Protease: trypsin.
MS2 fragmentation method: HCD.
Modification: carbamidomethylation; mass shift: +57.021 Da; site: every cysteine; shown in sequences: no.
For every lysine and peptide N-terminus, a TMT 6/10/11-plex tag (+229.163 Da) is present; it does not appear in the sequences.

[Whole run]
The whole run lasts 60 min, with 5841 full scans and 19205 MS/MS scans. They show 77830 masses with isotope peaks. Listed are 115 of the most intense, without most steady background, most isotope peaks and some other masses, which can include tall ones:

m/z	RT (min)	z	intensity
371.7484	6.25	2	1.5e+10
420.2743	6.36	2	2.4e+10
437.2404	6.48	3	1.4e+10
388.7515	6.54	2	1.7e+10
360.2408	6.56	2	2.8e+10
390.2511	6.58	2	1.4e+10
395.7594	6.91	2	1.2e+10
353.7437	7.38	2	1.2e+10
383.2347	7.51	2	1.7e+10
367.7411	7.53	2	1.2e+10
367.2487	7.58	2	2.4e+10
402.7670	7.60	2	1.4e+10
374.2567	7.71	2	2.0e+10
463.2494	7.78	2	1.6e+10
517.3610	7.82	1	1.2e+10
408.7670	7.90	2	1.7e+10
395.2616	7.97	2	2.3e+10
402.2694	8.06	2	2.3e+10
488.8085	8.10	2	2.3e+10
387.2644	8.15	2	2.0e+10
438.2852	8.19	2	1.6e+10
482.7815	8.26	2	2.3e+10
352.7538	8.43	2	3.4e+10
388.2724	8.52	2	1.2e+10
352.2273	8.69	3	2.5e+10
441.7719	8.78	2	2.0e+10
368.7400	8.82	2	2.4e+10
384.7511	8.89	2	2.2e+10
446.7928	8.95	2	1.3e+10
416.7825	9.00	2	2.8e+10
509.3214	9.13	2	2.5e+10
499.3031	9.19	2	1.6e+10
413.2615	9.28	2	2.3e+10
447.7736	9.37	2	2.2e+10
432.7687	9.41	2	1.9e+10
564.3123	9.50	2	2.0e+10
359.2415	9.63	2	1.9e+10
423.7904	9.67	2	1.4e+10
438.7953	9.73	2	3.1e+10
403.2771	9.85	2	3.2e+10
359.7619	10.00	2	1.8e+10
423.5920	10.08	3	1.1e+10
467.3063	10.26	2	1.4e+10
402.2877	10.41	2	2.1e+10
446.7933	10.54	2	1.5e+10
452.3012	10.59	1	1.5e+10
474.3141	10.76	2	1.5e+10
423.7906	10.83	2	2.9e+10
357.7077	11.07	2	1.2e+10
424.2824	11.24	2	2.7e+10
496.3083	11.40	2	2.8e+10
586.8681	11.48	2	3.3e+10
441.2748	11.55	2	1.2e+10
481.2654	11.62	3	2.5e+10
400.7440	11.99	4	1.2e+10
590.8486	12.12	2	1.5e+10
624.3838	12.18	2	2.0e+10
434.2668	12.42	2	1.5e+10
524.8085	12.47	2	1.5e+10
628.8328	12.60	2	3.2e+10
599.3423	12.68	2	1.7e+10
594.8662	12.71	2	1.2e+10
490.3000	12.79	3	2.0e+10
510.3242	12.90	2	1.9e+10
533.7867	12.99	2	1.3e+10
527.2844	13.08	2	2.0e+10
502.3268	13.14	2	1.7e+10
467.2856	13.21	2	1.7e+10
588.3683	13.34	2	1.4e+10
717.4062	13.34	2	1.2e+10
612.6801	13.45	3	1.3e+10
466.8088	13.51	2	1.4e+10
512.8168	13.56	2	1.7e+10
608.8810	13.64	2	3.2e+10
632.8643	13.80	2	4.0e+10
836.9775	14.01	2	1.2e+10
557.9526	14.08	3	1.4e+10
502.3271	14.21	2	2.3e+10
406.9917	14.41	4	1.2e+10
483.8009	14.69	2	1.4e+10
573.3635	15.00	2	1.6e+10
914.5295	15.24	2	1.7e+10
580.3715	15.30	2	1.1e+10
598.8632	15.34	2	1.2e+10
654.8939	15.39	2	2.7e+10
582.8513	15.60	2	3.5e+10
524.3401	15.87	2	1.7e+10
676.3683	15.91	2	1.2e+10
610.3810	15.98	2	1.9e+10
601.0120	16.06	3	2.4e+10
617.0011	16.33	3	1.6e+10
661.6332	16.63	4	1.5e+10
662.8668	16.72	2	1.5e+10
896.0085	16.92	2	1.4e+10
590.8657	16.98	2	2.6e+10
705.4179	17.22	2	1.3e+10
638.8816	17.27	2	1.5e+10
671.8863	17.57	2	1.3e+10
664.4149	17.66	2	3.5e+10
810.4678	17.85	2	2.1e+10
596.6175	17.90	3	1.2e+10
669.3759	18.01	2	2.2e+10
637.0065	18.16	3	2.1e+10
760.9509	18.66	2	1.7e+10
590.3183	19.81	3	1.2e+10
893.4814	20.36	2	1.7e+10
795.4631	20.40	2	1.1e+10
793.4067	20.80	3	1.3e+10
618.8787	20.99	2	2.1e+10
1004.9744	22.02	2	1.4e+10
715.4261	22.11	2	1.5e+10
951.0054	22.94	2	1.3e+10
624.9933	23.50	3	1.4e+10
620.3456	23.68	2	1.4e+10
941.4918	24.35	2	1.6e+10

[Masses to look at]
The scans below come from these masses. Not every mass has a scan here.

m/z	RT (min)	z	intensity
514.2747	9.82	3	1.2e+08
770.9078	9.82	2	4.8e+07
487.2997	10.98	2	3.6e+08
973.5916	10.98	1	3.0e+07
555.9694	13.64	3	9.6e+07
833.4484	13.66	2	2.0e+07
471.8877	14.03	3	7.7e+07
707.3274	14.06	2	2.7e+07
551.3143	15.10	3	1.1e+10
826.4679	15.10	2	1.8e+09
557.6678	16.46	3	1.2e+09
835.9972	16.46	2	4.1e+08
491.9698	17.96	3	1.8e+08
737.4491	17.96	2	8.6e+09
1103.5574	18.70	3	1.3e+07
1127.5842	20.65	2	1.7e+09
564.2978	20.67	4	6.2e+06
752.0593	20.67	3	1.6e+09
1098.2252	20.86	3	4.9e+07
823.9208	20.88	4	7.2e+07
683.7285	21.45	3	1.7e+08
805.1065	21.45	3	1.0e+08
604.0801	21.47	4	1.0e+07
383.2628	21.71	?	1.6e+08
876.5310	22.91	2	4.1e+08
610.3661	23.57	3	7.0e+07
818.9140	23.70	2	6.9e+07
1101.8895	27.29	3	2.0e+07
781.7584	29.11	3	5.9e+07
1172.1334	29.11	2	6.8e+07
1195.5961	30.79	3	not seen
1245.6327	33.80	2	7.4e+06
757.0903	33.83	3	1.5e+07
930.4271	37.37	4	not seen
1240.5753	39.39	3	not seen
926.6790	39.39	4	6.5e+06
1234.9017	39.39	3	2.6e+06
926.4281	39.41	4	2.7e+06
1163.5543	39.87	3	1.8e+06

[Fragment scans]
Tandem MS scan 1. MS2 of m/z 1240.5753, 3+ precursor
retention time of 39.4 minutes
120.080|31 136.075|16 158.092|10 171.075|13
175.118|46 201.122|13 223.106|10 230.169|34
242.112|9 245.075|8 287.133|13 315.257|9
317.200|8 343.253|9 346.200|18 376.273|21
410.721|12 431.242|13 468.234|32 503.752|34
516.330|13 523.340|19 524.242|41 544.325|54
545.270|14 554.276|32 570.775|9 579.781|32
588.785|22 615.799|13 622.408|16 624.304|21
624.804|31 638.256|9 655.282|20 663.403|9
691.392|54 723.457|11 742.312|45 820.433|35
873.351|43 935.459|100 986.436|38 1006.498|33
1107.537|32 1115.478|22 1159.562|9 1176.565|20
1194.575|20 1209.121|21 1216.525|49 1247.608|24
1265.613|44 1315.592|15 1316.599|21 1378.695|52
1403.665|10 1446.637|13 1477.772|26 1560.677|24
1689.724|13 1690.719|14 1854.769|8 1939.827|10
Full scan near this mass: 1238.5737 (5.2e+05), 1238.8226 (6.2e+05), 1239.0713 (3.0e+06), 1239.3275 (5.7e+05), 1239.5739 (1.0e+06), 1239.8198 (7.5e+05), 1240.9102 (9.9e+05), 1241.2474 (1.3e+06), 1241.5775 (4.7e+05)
Likeliest peptide: SNLFEDATSALVTGQSYENM[+15.9949]VTEIMSMGYER selected as M+1
Match confidence: fairly confident, 85%
Close rivals: other - doubtful, 15%
Fragment ions:
120.080  immonium F
136.075  immonium Y
158.092  y1-17
175.118  y1
201.122  internal VT
230.169  intact tag
245.075  internal ED
287.133  y2-17
317.200  b1
431.242  b2
516.330  a3
524.242  y4
544.325  b3
638.256  y5-17
655.282  y5
691.392  b4
742.312  y6
820.433  b5
873.351  y7
935.459  b6
986.436  y8
1006.498  b7
1107.537  b8
1115.478  y9
1176.565  b9-18
1194.575  b9
1216.525  y10
1247.608  b10-18
1265.613  b10
1315.592  y11
1316.599  y11 M+1
1378.695  b11
1477.772  b12

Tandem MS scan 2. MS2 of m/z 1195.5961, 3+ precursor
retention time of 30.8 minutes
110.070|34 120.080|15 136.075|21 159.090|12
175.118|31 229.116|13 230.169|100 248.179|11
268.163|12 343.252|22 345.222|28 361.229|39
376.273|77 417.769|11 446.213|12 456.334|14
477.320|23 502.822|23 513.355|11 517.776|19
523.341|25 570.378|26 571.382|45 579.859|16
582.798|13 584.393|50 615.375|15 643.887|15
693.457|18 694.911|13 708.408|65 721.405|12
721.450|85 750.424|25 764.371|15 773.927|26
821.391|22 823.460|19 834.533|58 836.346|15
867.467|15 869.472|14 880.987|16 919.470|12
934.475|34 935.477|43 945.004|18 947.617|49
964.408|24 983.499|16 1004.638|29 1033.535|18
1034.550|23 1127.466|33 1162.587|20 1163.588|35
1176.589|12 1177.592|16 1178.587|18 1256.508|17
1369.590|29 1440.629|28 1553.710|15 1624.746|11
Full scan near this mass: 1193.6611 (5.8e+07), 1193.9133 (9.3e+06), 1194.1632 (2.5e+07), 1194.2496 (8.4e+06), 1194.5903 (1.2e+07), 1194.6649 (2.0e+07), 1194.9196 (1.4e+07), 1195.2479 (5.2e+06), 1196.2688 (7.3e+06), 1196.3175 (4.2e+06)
Likeliest peptide: ILGAHILGPGAGEMVNEAALALEYGASCEDVAR selected as M+1
Match confidence: leaning, 75%
Close rivals: ILGAHILGPGAGEMVN[+0.9840]EAALALEYGASCEDVAR - doubtful, 20%
The 1 Da shift has two readings: isotope or deamidation.
Fragment ions (first sequence):
110.070  immonium H
136.075  immonium Y
175.118  y1
230.169  intact tag
268.163  internal LGP
343.252  b1
345.222  y3
361.229  b5^2
417.769  b6^2
456.334  b2
502.822  b8^2
513.355  b3
579.859  b10^2
584.393  b4
615.375  b11^2
643.887  b12^2
693.457  a5
708.408  b13^2
721.450  b5
773.927  b14^2
823.460  b15^2
834.533  b6
836.346  y7
945.004  b17^2
947.617  b7
964.408  y9
1004.638  b8
1127.466  y10
1256.508  y11
1369.590  y12
1440.629  y13
1553.710  y14
1624.746  y15

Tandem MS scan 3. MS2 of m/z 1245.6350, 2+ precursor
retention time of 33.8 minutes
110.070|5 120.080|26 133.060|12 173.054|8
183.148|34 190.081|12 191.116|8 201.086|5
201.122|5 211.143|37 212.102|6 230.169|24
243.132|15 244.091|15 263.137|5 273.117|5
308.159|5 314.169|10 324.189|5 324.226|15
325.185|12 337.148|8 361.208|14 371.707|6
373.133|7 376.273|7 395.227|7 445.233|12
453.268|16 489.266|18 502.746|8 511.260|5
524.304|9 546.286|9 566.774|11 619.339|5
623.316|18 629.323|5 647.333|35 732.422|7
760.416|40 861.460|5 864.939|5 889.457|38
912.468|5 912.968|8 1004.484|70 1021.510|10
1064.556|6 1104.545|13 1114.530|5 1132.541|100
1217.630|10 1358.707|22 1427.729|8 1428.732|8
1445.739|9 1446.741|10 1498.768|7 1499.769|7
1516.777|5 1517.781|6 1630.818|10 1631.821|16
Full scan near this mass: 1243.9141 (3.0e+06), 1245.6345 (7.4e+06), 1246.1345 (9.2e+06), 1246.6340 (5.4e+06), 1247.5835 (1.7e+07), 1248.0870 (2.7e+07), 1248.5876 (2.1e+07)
Likeliest peptide: MQGTLEDQIISANPLLEAFGN
Match confidence: confident, 99%
Close rivals: none close
Fragment ions:
120.080  immonium F
133.060  y1
173.054  y2-17
183.148  internal PL-28
190.081  y2
201.086  internal EA
201.122  internal IS
211.143  internal PL
212.102  internal NP
230.169  intact tag
243.132  internal LE
244.091  internal DQ
273.117  internal SAN
314.169  internal LEA
324.226  internal PLL
325.185  internal NPL
337.148  y3
361.208  b1
373.133  internal EDQ
453.268  internal PLLE
489.266  b2
524.304  internal PLLEA
546.286  b3
619.339  a4
629.323  b4-18
647.333  b4
732.422  a5
760.416  b5
861.460  a6
889.457  b6
1004.484  b7
1104.545  a8
1114.530  b8-18
1132.541  b8
1358.707  b10
1427.729  b11-18
1428.732  b11-18 M+1
1445.739  b11
1446.741  b11 M+1
1498.768  b12-18
1499.769  b12-18 M+1
1516.777  b12
1517.781  b12 M+1
1630.818  b13
1631.821  b13 M+1

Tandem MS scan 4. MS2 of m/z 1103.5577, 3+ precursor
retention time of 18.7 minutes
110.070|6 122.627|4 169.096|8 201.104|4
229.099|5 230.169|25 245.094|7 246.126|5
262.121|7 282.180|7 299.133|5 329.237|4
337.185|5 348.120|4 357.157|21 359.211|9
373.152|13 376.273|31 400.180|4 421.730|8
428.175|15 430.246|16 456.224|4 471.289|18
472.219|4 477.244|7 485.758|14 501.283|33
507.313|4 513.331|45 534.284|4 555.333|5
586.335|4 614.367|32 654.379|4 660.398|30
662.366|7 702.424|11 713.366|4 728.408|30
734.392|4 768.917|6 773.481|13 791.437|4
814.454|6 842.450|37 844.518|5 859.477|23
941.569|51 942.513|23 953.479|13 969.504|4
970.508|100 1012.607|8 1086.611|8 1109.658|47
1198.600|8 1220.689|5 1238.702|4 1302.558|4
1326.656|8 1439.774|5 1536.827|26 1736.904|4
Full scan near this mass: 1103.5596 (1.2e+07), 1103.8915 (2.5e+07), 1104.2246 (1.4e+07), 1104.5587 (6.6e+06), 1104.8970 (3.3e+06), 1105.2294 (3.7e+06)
Likeliest peptide: EAALNNQPMQVM[+15.9949]AEPSNEPAPALFHK
Match confidence: confident, 99%
Close rivals: none close
Fragment ions:
110.070  immonium H
169.096  internal PA
201.104  internal PM-28
229.099  internal PM
230.169  intact tag
282.180  internal PAL
299.133  internal PSN
337.185  internal PAPA
348.120  internal M[+15.9949]AE
357.157  internal QPM
359.211  b1
376.273  y1
428.175  internal EPSN
430.246  b2
456.224  internal PMQV
471.289  y6^2
501.283  b3
513.331  y2
555.333  y8^2
614.367  b4
660.398  y3
728.408  b5
768.917  y12^2
773.481  y4
814.454  a6
842.450  b6
844.518  y5
941.569  y6
942.513  a7
953.479  b7-17
970.508  b7
1012.607  y7
1109.658  y8
1198.600  b9
1220.689  y9-18
1238.702  y9
1326.656  b10
1439.774  y11
1536.827  y12
1736.904  y14

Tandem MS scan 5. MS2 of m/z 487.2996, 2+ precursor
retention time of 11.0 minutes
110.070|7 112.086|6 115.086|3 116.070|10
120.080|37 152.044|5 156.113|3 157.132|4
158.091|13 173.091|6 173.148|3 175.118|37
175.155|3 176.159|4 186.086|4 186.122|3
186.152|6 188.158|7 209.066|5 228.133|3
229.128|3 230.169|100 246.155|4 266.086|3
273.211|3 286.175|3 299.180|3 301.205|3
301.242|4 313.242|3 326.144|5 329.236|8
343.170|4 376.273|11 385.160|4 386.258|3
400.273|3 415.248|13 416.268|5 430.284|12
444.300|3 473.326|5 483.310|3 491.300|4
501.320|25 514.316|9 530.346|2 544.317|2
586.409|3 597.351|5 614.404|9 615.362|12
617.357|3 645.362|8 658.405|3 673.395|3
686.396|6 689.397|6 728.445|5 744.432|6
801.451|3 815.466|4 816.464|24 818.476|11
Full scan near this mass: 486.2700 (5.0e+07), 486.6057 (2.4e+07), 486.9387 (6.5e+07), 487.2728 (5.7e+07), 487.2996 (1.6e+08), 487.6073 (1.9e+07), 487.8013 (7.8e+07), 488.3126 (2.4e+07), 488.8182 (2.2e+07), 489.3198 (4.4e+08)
Likeliest peptide: VTAINAR
Match confidence: confident, 98%
Close rivals: none close
Fragment ions:
112.086  immonium R-17
158.091  y1-17
175.118  y1
229.128  y2-17
230.169  intact tag
246.155  y2
286.175  internal TAI
301.242  a1
329.236  b1
343.170  y3-17
430.284  b2
473.326  a3
483.310  b3-18
501.320  b3
544.317  y5
586.409  a4
614.404  b4
645.362  y6
728.445  b5

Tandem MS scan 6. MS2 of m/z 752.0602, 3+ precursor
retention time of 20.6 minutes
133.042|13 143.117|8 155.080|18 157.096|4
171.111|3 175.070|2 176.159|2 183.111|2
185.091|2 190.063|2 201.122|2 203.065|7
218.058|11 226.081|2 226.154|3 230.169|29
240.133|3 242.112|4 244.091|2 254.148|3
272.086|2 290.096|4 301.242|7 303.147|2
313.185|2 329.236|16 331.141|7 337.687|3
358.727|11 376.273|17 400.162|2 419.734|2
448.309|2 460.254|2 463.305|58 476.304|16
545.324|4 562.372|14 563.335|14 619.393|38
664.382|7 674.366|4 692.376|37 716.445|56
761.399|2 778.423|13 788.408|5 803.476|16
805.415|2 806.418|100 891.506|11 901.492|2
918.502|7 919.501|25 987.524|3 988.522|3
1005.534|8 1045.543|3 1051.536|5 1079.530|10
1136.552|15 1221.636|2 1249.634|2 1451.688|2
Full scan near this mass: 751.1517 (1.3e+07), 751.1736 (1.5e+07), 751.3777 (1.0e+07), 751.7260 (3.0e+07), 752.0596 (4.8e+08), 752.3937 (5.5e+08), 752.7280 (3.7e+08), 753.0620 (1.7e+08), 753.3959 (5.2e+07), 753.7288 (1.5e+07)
Likeliest peptide: VFSENICGLSDSPGVSK
Match confidence: confident, 99%
Close rivals: none close
Fragment ions:
133.042  immonium C(cam)
143.117  internal GL-28
155.080  internal PG
157.096  internal GV
171.111  internal GL
175.070  internal SD-28
183.111  internal LS-18
185.091  internal SP
190.063  internal CG-28
201.122  internal LS
203.065  internal SD
218.058  internal CG
226.081  internal EN-18
230.169  intact tag
242.112  internal SPG
244.091  internal EN
254.148  internal PGV
272.086  internal SDS-18
290.096  internal SDS
301.242  a1
329.236  b1
331.141  internal ICG
358.727  y5^2
376.273  y1
448.309  a2
463.305  y2
476.304  b2
545.324  b3-18
562.372  y3
563.335  b3
619.393  y4
664.382  a4
674.366  b4-18
692.376  b4
716.445  y5
778.423  a5
788.408  b5-18
803.476  y6
806.418  b5
891.506  a6
901.492  b6-18
918.502  y7
919.501  b6
987.524  y8-18
988.522  y8-18 M+1
1005.534  y8
1051.536  a7
1079.530  b7
1136.552  b8
1221.636  a9
1249.634  b9
1451.688  b11

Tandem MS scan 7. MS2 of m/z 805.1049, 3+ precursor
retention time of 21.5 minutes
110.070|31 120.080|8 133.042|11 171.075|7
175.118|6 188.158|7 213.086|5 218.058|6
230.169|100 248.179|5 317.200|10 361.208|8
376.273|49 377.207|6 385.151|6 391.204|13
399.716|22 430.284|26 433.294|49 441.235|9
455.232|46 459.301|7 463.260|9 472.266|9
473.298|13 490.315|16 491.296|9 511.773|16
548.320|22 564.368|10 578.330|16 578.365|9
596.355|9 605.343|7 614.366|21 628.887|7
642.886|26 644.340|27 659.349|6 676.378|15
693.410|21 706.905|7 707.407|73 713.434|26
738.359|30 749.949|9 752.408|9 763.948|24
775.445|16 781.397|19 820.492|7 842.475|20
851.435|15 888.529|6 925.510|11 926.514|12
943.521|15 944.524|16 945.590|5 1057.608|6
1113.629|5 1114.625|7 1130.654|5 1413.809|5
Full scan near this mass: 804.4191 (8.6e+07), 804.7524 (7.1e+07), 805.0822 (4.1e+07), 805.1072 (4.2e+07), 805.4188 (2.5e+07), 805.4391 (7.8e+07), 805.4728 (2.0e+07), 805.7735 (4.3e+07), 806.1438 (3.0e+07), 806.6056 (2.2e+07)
Likeliest peptide: LEGDHQLLQEGLVFDNK
Match confidence: confident, 99%
Close rivals: none close
Fragment ions:
110.070  immonium H
120.080  immonium F
230.169  intact tag
376.273  y1
391.204  b5^2
455.232  b6^2
490.315  y2
511.773  b7^2
605.343  y3
644.340  b4
752.408  y4
781.397  b5

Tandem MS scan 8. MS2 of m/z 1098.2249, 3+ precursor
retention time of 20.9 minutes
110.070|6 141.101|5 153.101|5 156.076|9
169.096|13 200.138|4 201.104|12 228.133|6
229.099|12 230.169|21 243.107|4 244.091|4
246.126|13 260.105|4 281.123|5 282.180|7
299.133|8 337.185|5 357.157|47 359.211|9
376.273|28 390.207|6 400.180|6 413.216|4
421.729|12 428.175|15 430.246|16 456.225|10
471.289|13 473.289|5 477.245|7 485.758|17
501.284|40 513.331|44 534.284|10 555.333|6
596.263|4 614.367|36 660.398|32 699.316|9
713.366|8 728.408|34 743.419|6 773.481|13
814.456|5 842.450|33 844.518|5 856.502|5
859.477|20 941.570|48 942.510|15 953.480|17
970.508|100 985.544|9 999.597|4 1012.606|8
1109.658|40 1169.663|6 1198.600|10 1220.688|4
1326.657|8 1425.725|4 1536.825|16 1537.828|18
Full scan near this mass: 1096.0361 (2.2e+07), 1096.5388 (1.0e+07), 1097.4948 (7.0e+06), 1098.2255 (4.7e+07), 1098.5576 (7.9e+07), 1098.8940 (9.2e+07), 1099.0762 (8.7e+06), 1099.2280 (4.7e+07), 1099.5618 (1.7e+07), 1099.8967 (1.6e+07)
Against scan 4, this peptide measures about 16.00 Da lighter. Shared peaks include scan 4's y4, y5, y6, y6^2, y7, y8, y8^2 and y12.
Likeliest peptide: EAALNNQPMQVMAEPSNEPAPALFHK
Match confidence: confident, 99%
Close rivals: none close
Fragment ions:
110.070  immonium H
141.101  internal PA-28
169.096  internal PA
200.138  internal LN-28
201.104  internal PM-28
228.133  internal LN
229.099  internal PM
230.169  intact tag
243.107  internal NQ
244.091  internal NE
260.105  internal MQ
281.123  internal PSN-18
282.180  internal PAL
299.133  internal PSN
337.185  internal PAPA
357.157  internal QPM
359.211  b1
376.273  y1
428.175  internal EPSN
430.246  b2
456.225  internal PMQV
471.289  y6^2
473.289  a3
501.284  b3
513.331  y2
555.333  y8^2
596.263  internal PSNEPA
614.367  b4
660.398  y3
728.408  b5
773.481  y4
814.456  a6
842.450  b6
844.518  y5
941.570  y6
942.510  a7
953.480  b7-17
970.508  b7
1012.606  y7
1109.658  y8
1198.600  b9
1220.688  y9-18
1326.657  b10
1425.725  b11
1536.825  y12
1537.828  y12 M+1

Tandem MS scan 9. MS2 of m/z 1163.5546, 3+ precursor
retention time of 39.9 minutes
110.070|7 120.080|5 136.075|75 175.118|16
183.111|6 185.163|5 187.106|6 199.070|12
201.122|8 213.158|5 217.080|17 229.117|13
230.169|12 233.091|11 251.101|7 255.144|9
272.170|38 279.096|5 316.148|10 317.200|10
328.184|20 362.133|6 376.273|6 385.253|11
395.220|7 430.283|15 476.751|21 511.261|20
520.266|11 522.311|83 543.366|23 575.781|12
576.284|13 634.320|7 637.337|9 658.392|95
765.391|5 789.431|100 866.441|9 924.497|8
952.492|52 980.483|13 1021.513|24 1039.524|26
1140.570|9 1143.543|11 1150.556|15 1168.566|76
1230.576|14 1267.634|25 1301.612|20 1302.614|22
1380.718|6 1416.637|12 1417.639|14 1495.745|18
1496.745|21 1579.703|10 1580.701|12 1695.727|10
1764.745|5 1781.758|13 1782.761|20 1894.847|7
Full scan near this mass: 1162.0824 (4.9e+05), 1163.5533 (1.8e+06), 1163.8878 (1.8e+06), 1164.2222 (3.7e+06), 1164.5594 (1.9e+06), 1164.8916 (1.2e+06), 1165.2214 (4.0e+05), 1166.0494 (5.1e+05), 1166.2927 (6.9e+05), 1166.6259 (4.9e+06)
Likeliest peptide: SLIDMYSEVLDVLSDYDASYNTQDHLPR
Match confidence: confident, 99%
Close rivals: none close
Fragment ions:
110.070  immonium H
136.075  immonium Y
175.118  y1
183.111  internal LS-18
185.163  internal VL-28
199.070  internal SE-18
201.122  internal LS
213.158  internal VL
217.080  internal SE
229.117  internal ID
230.169  intact tag
233.091  internal YS-18
251.101  internal YS
255.144  y2-17
272.170  y2
279.096  internal DY
316.148  internal SEV
317.200  b1
328.184  internal VLD
385.253  y3
430.283  b2
522.311  y4
543.366  b3
637.337  y5
658.392  b4
765.391  y6
789.431  b5
866.441  y7
924.497  a6
952.492  b6
980.483  y8
1021.513  b7-18
1039.524  b7
1140.570  a8
1143.543  y9
1150.556  b8-18
1168.566  b8
1230.576  y10
1267.634  b9
1301.612  y11
1302.614  y11 M+1
1380.718  b10
1416.637  y12
1417.639  y12 M+1
1495.745  b11
1496.745  b11 M+1
1579.703  y13
1580.701  y13 M+1
1764.745  y15-17
1781.758  y15
1782.761  y15 M+1
1894.847  y16

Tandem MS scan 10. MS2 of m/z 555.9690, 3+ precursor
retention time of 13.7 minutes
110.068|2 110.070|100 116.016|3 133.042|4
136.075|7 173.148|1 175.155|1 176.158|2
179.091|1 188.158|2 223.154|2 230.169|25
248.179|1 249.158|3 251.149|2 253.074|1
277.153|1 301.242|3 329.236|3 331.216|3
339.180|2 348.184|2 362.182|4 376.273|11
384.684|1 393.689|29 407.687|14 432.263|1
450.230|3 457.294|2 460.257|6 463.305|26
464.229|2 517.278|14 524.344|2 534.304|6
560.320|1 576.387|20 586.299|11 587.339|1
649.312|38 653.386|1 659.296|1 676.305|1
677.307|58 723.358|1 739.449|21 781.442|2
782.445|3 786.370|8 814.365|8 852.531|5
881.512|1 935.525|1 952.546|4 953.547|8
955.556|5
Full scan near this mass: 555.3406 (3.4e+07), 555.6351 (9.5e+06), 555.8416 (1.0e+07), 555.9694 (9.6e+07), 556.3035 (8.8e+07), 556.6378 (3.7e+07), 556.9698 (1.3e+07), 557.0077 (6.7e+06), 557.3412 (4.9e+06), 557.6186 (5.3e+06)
Likeliest peptide: TEGCHLYLSK
Match confidence: confident, 99%
Close rivals: none close
Fragment ions:
110.070  immonium H
133.042  immonium C(cam)
136.075  immonium Y
223.154  y2-18^2
230.169  intact tag
249.158  internal LY-28
251.149  internal HL
277.153  internal LY
331.216  b1
376.273  y1
407.687  b5^2
432.263  a2
460.257  b2
463.305  y2
464.229  b6^2
517.278  b3
576.387  y3
649.312  a4
659.296  b4-18
677.307  b4
739.449  y4
786.370  a5
814.365  b5
852.531  y5

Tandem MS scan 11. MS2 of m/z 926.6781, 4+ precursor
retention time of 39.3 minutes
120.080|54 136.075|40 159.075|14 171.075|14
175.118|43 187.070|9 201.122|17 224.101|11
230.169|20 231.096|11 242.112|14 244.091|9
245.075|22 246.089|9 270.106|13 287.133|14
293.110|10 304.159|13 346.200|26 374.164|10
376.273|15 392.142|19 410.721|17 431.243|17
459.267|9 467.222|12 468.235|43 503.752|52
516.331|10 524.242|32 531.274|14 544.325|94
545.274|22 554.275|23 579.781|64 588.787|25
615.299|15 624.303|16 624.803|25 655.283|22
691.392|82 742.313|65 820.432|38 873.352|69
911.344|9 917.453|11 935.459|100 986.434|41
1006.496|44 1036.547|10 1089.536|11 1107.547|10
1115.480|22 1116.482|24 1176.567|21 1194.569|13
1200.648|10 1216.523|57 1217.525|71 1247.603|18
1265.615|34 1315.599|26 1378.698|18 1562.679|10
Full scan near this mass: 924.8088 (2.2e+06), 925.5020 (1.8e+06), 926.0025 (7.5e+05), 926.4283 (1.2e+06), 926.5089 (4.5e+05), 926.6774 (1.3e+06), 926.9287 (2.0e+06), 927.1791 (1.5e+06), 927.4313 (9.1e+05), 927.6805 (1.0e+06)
Likeliest peptide: SNLFEDATSALVTGQSYENMVTEIMSMGYER selected as M+1
Match confidence: fairly confident, 95%
Close rivals: none close
Fragment ions:
120.080  immonium F
136.075  immonium Y
159.075  internal SA
175.118  y1
187.070  internal DA
201.122  internal VT
230.169  intact tag
231.096  internal TE
244.091  internal EN
245.075  internal ED
246.089  internal NM
287.133  y2-17
293.110  internal YE
304.159  y2
374.164  internal TGQS
392.142  internal FED
431.243  b2
467.222  y3
516.331  a3
524.242  y4
544.325  b3
655.283  y5
691.392  b4
742.313  y6
820.432  b5
873.352  y7
917.453  b6-18
935.459  b6
986.434  y8
1006.496  b7
1089.536  b8-18
1107.547  b8
1115.480  y9
1116.482  y9 M+1
1176.567  b9-18
1194.569  b9
1216.523  y10
1217.525  y10 M+1
1247.603  b10-18
1265.615  b10
1315.599  y11
1378.698  b11

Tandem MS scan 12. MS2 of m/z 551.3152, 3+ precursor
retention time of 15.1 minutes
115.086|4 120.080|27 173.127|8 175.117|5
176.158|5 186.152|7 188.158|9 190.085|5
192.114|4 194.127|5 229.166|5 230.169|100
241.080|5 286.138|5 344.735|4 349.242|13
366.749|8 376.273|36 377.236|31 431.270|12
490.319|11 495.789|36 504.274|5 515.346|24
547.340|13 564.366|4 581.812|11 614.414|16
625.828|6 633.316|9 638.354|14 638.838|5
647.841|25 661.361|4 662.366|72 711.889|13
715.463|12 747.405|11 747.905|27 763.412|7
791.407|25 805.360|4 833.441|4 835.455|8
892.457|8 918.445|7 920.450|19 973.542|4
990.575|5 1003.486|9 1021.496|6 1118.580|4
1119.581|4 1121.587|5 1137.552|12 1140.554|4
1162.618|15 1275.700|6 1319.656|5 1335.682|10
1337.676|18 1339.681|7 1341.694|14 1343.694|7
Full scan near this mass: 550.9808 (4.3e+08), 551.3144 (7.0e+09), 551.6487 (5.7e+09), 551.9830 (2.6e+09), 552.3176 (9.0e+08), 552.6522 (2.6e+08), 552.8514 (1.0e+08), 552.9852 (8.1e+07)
Likeliest peptide: FLGDEETVRK
Match confidence: confident, 99%
Close rivals: none close
Fragment ions:
120.080  immonium F
230.169  intact tag
286.138  internal LGD
349.242  a1
366.749  y4^2
376.273  y1
377.236  b1
431.270  y5^2
490.319  b2
495.789  y6^2
515.346  y2-17
547.340  b3
581.812  y8^2
614.414  y3-17
638.354  y9^2
638.838  b9^2
662.366  b4
715.463  y4-17
763.412  a5
791.407  b5
892.457  a6
920.450  b6
973.542  y6-17
990.575  y6
1003.486  b7-18
1021.496  b7
1162.618  y8
1275.700  y9

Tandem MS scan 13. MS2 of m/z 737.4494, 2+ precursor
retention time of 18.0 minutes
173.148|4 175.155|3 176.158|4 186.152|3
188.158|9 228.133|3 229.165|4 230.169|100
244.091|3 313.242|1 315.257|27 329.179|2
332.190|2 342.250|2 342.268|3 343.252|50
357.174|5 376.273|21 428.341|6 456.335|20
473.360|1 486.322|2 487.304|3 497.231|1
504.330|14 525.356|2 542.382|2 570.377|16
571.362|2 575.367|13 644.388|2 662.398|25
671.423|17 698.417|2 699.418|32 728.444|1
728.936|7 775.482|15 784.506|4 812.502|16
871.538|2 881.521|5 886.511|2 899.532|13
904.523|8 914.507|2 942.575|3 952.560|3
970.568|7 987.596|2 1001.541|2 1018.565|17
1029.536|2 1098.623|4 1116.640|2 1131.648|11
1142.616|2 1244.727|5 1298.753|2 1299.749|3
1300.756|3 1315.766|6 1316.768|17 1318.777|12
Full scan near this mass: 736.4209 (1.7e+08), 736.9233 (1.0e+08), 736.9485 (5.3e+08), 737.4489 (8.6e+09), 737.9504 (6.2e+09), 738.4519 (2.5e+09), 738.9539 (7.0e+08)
Likeliest peptide: LINELSAQK
Match confidence: confident, 99%
Close rivals: none close
Fragment ions:
228.133  internal IN
230.169  intact tag
244.091  internal NE
315.257  a1
343.252  b1
357.174  internal INE
376.273  y1
428.341  a2
456.335  b2
486.322  y2-18
487.304  y2-17
504.330  y2
542.382  a3
570.377  b3
575.367  y3
644.388  y4-18
662.398  y4
671.423  a4
699.418  b4
728.444  parent-18^2
728.936  parent-17^2
775.482  y5
784.506  a5
812.502  b5
871.538  a6
881.521  b6-18
886.511  y6-18
899.532  b6
904.523  y6
942.575  a7
952.560  b7-18
970.568  b7
1001.541  y7-17
1018.565  y7
1098.623  b8
1131.648  y8

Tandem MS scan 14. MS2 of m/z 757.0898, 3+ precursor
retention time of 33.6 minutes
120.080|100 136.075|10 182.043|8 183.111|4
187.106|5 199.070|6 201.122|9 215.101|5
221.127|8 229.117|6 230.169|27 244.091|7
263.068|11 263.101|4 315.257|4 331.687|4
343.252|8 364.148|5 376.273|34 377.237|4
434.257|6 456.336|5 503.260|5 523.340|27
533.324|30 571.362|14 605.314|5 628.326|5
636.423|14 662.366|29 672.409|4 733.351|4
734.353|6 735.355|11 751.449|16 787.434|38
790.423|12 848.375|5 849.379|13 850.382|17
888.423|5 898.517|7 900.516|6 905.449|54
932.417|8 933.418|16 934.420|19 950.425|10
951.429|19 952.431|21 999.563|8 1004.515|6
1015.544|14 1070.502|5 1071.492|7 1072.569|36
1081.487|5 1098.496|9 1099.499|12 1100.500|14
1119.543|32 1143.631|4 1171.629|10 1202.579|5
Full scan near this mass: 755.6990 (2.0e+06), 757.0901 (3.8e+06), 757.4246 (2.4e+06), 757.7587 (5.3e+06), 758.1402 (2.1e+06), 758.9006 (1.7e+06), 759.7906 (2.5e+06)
Likeliest peptide: ILDTDLDGVVTFDLFK
Match confidence: tentative, 50%
Close rivals: LLDTDLDGVVTFDLFK - tentative, 50%
Mass alone cannot separate the I and L versions.
Fragment ions (first sequence):
120.080  immonium F
183.111  internal VT-18
201.122  internal VT
229.117  internal LD
230.169  intact tag
263.101  internal FD
315.257  a1
343.252  b1
364.148  internal TFD
376.273  y1
456.336  b2
523.340  y2
571.362  b3
605.314  y14^3
636.423  y3
672.409  b4
751.449  y4
787.434  b5
790.423  y12-18^2
898.517  y5
900.516  b6
999.563  y6
1015.544  b7
1072.569  b8
1143.631  a9
1171.629  b9

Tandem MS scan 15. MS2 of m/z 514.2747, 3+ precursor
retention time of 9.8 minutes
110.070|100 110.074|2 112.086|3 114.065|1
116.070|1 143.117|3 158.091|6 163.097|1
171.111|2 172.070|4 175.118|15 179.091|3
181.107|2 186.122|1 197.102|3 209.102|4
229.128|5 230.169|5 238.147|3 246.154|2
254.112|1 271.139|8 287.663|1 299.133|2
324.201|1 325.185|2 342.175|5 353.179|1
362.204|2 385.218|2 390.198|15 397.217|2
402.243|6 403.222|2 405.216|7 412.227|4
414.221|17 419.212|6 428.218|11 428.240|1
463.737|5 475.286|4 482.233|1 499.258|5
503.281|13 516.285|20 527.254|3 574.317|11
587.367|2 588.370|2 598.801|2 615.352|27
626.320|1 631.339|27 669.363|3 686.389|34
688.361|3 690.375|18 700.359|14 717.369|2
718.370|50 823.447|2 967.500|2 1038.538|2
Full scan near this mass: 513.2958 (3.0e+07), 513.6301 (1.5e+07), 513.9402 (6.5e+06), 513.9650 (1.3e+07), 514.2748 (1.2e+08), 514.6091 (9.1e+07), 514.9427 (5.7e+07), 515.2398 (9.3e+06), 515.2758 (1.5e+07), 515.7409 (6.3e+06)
Likeliest peptide: CIAGSHAVNGVAR
Match confidence: confident, 99%
Close rivals: none close
Fragment ions:
110.070  immonium H
112.086  immonium R-17
143.117  internal AV-28
158.091  y1-17
171.111  internal AV
172.070  internal NG
175.118  y1
181.107  internal HA-28
209.102  internal HA
229.128  y2-17
230.169  intact tag
246.154  y2
271.139  internal VNG
342.175  internal AVNG
362.204  a1
385.218  y4-17
390.198  b1
402.243  y4
412.227  y8^2
419.212  b6-18^2
428.218  b6^2
463.737  b7^2
475.286  a2
499.258  y5-17
503.281  b2
516.285  y5
574.317  b3
598.801  b10^2
615.352  y6
631.339  b4
669.363  y7-17
686.389  y7
690.375  a5
700.359  b5-18
718.370  b5
823.447  y8
967.500  y10
1038.538  y11

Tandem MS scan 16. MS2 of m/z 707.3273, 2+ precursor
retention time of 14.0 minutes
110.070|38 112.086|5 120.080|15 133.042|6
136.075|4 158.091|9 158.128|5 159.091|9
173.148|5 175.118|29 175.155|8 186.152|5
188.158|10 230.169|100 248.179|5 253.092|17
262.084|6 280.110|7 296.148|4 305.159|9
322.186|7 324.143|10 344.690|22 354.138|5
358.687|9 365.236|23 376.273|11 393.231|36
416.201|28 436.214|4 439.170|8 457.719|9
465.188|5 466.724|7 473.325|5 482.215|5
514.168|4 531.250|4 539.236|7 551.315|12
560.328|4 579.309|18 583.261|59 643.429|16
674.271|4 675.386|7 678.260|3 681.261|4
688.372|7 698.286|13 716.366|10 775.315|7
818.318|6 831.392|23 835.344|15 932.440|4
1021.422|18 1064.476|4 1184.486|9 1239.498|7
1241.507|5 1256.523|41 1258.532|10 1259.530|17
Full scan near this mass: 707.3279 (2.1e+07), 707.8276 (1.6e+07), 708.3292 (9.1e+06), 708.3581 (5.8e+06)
Likeliest peptide: YWHDTCFR
Match confidence: confident, 99%
Close rivals: none close
Fragment ions:
110.070  immonium H
112.086  immonium R-17
120.080  immonium F
133.042  immonium C(cam)
136.075  immonium Y
158.091  y1-17
159.091  immonium W
175.118  y1
230.169  intact tag
253.092  internal HD
262.084  internal TC
296.148  internal WH-28
305.159  y2-17
322.186  y2
324.143  internal WH
354.138  internal HDT
365.236  a1
393.231  b1
416.201  b4^2
439.170  internal WHD
457.719  b5-18^2
465.188  y3-17
466.724  b5^2
482.215  y3
514.168  internal HDTC
551.315  a2
579.309  b2
583.261  y4
681.261  y5-17
688.372  a3
698.286  y5
716.366  b3
818.318  y6-17
831.392  b4
835.344  y6
932.440  b5
1021.422  y7

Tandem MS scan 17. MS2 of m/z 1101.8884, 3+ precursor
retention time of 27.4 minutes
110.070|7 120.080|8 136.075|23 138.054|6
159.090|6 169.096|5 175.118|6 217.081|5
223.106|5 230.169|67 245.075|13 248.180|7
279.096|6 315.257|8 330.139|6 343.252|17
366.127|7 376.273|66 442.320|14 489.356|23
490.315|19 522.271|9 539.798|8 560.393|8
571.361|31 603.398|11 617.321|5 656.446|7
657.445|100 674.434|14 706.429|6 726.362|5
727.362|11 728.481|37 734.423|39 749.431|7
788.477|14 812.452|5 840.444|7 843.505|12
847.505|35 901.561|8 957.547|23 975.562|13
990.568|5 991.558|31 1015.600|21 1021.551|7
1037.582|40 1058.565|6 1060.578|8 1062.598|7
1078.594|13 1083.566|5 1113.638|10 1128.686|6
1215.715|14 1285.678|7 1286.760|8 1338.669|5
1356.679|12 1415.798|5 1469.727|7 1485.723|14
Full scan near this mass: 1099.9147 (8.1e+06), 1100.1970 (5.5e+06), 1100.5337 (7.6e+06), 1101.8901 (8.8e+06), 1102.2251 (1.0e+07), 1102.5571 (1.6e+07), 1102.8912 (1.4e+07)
Likeliest peptide: none found

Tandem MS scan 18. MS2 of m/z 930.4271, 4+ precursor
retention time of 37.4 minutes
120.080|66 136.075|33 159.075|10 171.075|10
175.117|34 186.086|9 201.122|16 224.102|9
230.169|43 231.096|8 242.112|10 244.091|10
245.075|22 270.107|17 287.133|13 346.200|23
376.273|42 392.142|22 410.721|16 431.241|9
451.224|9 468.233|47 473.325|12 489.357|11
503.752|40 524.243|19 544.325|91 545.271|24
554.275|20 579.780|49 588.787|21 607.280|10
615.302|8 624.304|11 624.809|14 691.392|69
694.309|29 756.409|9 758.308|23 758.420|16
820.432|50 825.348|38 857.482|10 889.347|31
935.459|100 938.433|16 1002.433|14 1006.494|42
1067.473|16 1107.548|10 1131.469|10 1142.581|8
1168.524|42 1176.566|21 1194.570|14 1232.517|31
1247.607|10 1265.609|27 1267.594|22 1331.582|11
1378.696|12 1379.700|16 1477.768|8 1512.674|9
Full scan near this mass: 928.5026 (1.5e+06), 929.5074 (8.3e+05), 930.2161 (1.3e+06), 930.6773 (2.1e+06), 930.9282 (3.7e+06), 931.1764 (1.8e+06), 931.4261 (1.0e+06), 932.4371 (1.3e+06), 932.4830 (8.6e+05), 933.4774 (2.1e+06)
Likeliest peptide: SNLFEDATSALVTGQSYENMVTEIMSM[+15.9949]GYER
Match confidence: fairly confident, 95%
Close rivals: none close
Fragment ions:
120.080  immonium F
136.075  immonium Y
159.075  internal SA
175.117  y1
186.086  internal GQ
201.122  internal VT
230.169  intact tag
231.096  internal TE
244.091  internal EN
245.075  internal ED
287.133  y2-17
392.142  internal FED
431.241  b2
524.243  y4
544.325  b3
607.280  y5-64
691.392  b4
694.309  y6-64
758.308  y6
820.432  b5
825.348  y7-64
889.347  y7
935.459  b6
938.433  y8-64
1002.433  y8
1006.494  b7
1067.473  y9-64
1107.548  b8
1131.469  y9
1168.524  y10-64
1176.566  b9-18
1194.570  b9
1232.517  y10
1247.607  b10-18
1265.609  b10
1267.594  y11-64
1331.582  y11
1378.696  b11
1379.700  b11 M+1
1477.768  b12
1512.674  y13-64

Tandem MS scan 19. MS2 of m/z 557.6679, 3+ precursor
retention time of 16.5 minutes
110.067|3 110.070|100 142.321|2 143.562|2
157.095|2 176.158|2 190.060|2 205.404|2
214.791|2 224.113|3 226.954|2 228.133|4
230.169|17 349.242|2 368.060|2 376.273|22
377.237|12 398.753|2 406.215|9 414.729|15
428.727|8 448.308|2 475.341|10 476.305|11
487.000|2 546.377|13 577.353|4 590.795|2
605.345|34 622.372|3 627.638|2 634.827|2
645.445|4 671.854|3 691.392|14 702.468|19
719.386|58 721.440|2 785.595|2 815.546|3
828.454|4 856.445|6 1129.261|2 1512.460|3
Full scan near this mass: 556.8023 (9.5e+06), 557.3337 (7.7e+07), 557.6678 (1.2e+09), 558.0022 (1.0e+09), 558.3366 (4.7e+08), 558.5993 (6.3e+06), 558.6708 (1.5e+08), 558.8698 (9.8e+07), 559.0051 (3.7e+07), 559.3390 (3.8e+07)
Likeliest peptide: FVENHLGVAVK
Match confidence: confident, 99%
Close rivals: none close
Fragment ions:
110.070  immonium H
157.095  internal GV
228.133  internal GVA
230.169  intact tag
349.242  a1
376.273  y1
377.237  b1
428.727  b5^2
448.308  a2
475.341  y2
476.305  b2
546.377  y3
577.353  a3
605.345  b3
645.445  y4
691.392  a4
702.468  y5
719.386  b4
815.546  y6
828.454  a5
856.445  b5

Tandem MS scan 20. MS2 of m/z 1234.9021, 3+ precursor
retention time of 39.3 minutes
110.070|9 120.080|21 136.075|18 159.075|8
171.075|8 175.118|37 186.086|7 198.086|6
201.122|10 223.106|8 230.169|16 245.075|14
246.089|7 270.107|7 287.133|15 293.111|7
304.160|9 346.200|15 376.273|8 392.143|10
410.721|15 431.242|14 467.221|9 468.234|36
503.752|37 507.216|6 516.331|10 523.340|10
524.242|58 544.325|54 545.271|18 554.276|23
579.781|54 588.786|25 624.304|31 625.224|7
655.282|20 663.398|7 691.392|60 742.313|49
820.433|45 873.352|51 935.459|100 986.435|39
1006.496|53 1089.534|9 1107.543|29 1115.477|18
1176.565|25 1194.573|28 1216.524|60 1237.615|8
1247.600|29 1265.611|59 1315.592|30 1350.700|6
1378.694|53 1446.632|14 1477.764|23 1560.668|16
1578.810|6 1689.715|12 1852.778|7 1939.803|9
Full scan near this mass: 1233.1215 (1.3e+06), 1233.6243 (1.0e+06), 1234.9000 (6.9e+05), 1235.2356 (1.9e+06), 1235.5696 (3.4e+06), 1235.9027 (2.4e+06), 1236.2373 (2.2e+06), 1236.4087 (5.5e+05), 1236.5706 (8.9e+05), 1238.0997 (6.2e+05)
Relative to scan 18, this peptide measures about 15.99 Da lighter. Recurring here: that scan's b7, b8, b9, b10, b11, b12, y1 and y4. Shifted by that mass: scan 18's y6 to 742.313, y7 to 873.352, y8 to 986.435, y9 to 1115.477, y10 to 1216.524.
Likeliest peptide: SNLFEDATSALVTGQSYENMVTEIMSMGYER
Match confidence: confident, 99%
Close rivals: none close
Fragment ions:
120.080  immonium F
136.075  immonium Y
159.075  internal SA
175.118  y1
186.086  internal GQ
201.122  internal VT
230.169  intact tag
245.075  internal ED
246.089  internal NM
287.133  y2-17
293.111  internal YE
304.160  y2
392.143  internal FED
431.242  b2
467.221  y3
507.216  y4-17
516.331  a3
524.242  y4
544.325  b3
655.282  y5
663.398  a4
691.392  b4
742.313  y6
820.433  b5
873.352  y7
935.459  b6
986.435  y8
1006.496  b7
1089.534  b8-18
1107.543  b8
1115.477  y9
1176.565  b9-18
1194.573  b9
1216.524  y10
1237.615  a10
1247.600  b10-18
1265.611  b10
1315.592  y11
1350.700  a11
1378.694  b11
1446.632  y12
1477.764  b12
1560.668  y13
1578.810  b13
1689.715  y14
1852.778  y15
1939.803  y16

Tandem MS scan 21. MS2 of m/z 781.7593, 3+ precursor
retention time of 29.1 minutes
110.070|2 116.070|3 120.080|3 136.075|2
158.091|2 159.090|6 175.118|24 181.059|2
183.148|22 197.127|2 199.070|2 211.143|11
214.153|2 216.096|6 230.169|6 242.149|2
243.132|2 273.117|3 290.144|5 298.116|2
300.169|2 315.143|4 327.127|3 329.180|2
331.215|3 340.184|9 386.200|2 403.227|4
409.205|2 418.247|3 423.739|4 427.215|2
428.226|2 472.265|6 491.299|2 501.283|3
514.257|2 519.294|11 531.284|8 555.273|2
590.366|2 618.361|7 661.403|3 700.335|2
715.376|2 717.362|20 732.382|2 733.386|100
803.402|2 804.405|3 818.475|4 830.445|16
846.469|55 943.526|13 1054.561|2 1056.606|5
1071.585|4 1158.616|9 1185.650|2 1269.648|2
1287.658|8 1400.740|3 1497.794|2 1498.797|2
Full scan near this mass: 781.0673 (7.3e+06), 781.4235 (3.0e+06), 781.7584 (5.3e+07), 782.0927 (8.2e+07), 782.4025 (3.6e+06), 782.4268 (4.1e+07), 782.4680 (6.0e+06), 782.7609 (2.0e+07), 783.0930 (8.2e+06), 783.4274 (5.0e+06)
Likeliest peptide: TSTVDLPIESQLLWQLDR
Match confidence: confident, 99%
Close rivals: none close
Fragment ions:
158.091  y1-17
159.090  immonium W
175.118  y1
183.148  internal LP-28
211.143  internal LP
214.153  internal QL-28
216.096  internal SQ
230.169  intact tag
242.149  internal QL
243.132  internal IE
273.117  y2-17
290.144  y2
300.169  internal LW
315.143  internal WQ
329.180  internal SQL
331.215  b1
340.184  internal PIE
386.200  y3-17
403.227  y3
418.247  b2
427.215  internal PIES
428.226  internal LWQ
472.265  y7^2
491.299  a3
501.283  b3-18
514.257  y4-17
519.294  b3
531.284  y4
555.273  internal PIESQ
590.366  a4
618.361  b4
700.335  y5-17
715.376  b5-18
717.362  y5
733.386  b5
818.475  a6
830.445  y6
846.469  b6
943.526  b7
1054.561  y8-17
1056.606  b8
1071.585  y8
1158.616  y9
1185.650  b9
1269.648  y10-18
1287.658  y10
1400.740  b11
1497.794  y12
1498.797  y12 M+1

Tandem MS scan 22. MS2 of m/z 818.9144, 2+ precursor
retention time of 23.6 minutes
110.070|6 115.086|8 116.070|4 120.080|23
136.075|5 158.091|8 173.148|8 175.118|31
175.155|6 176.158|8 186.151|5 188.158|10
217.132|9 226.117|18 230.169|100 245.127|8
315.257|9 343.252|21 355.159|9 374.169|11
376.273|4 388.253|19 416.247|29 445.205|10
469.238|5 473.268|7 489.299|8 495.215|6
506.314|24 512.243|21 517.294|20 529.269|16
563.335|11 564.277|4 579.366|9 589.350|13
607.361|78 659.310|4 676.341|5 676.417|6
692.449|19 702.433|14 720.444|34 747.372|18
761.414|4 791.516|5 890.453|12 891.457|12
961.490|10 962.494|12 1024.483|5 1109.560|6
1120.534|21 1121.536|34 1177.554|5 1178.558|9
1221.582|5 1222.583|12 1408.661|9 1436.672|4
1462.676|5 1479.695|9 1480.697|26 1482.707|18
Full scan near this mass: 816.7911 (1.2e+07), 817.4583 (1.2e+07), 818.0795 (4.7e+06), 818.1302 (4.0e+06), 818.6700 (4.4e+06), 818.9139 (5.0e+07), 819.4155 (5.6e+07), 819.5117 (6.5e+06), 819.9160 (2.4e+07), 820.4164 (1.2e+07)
Likeliest peptide: WTPFEAFPQER
Match confidence: confident, 99%
Close rivals: none close
Fragment ions:
120.080  immonium F
158.091  y1-17
175.118  y1
230.169  intact tag
355.159  internal PQE
374.169  internal PFE
388.253  a1
416.247  b1
445.205  internal PFEA
489.299  a2
512.243  y8^2
517.294  b2
529.269  y4
659.310  y5-17
676.341  y5
747.372  y6
761.414  b4
890.453  b5
891.457  b5 M+1
961.490  b6
962.494  b6 M+1
1120.534  y9
1221.582  y10

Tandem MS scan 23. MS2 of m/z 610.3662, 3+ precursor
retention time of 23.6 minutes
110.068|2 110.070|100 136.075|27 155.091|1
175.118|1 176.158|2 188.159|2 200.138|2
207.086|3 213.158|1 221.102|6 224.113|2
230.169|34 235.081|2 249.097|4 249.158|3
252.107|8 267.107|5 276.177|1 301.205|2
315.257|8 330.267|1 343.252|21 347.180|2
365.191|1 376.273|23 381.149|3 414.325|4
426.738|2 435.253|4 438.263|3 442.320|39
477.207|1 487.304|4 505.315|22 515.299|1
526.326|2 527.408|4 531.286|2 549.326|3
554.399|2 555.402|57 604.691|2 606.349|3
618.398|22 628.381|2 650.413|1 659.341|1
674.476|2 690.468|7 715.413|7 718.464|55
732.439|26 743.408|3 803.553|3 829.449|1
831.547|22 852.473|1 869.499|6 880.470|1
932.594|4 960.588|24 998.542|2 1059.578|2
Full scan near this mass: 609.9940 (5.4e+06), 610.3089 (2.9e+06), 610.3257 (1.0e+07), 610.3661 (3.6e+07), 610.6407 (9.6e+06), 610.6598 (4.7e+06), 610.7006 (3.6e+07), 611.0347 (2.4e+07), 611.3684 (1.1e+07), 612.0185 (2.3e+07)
Likeliest peptide: LVIYLEHNLEK
Match confidence: tentative, 50%
Close rivals: LVLYLEHNLEK - tentative, 50%
Mass alone cannot separate the I and L versions.
Fragment ions (first sequence):
110.070  immonium H
136.075  immonium Y
213.158  internal VI
224.113  internal HN-28
230.169  intact tag
249.097  internal EH-18
252.107  internal HN
267.107  internal EH
315.257  a1
343.252  b1
365.191  internal HNL
376.273  y1
381.149  internal EHN
414.325  a2
426.738  y5-17^2
435.253  y5^2
442.320  b2
487.304  y2-18
505.315  y2
527.408  a3
549.326  b7^2
555.402  b3
604.691  parent-17^3
606.349  b8^2
618.398  y3
690.468  a4
715.413  y4-17
718.464  b4
732.439  y4
803.553  a5
831.547  b5
852.473  y5-17
869.499  y5
932.594  a6
960.588  b6
998.542  y6

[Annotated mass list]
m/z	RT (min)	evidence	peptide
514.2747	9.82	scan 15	CIAGSHAVNGVAR
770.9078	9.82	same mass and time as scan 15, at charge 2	CIAGSHAVNGVAR
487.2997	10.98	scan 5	VTAINAR
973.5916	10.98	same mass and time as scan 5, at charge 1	VTAINAR
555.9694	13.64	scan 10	TEGCHLYLSK
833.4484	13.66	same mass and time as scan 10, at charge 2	TEGCHLYLSK
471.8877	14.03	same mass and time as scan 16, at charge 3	YWHDTCFR
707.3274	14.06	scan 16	YWHDTCFR
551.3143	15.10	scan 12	FLGDEETVRK
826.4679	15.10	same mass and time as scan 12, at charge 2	FLGDEETVRK
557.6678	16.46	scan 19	FVENHLGVAVK
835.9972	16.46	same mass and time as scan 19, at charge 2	FVENHLGVAVK
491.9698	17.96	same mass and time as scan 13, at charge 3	LINELSAQK
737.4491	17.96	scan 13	LINELSAQK
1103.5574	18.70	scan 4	EAALNNQPMQVM[+15.9949]AEPSNEPAPALFHK
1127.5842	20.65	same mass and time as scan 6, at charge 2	VFSENICGLSDSPGVSK
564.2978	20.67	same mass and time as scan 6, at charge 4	VFSENICGLSDSPGVSK
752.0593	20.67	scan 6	VFSENICGLSDSPGVSK
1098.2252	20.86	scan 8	EAALNNQPMQVMAEPSNEPAPALFHK
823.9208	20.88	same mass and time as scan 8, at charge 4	EAALNNQPMQVMAEPSNEPAPALFHK
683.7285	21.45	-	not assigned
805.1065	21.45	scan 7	LEGDHQLLQEGLVFDNK
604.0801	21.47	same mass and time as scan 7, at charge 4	LEGDHQLLQEGLVFDNK
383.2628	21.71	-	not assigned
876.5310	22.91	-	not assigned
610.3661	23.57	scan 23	LVIYLEHNLEK (I or L uncertain)
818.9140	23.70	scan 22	WTPFEAFPQER
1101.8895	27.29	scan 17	not assigned
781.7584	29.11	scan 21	TSTVDLPIESQLLWQLDR
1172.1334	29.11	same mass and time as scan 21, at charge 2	TSTVDLPIESQLLWQLDR
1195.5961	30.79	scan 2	ILGAHILGPGAGEMVNEAALALEYGASCEDVAR selected as M+1 (uncertain)
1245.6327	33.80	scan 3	MQGTLEDQIISANPLLEAFGN
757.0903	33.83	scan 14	ILDTDLDGVVTFDLFK (I or L uncertain)
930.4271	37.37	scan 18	SNLFEDATSALVTGQSYENMVTEIMSM[+15.9949]GYER
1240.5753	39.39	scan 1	SNLFEDATSALVTGQSYENM[+15.9949]VTEIMSMGYER selected as M+1
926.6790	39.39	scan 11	SNLFEDATSALVTGQSYENMVTEIMSMGYER selected as M+1
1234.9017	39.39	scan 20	SNLFEDATSALVTGQSYENMVTEIMSMGYER
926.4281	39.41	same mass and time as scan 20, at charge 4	SNLFEDATSALVTGQSYENMVTEIMSMGYER
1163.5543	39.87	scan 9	SLIDMYSEVLDVLSDYDASYNTQDHLPR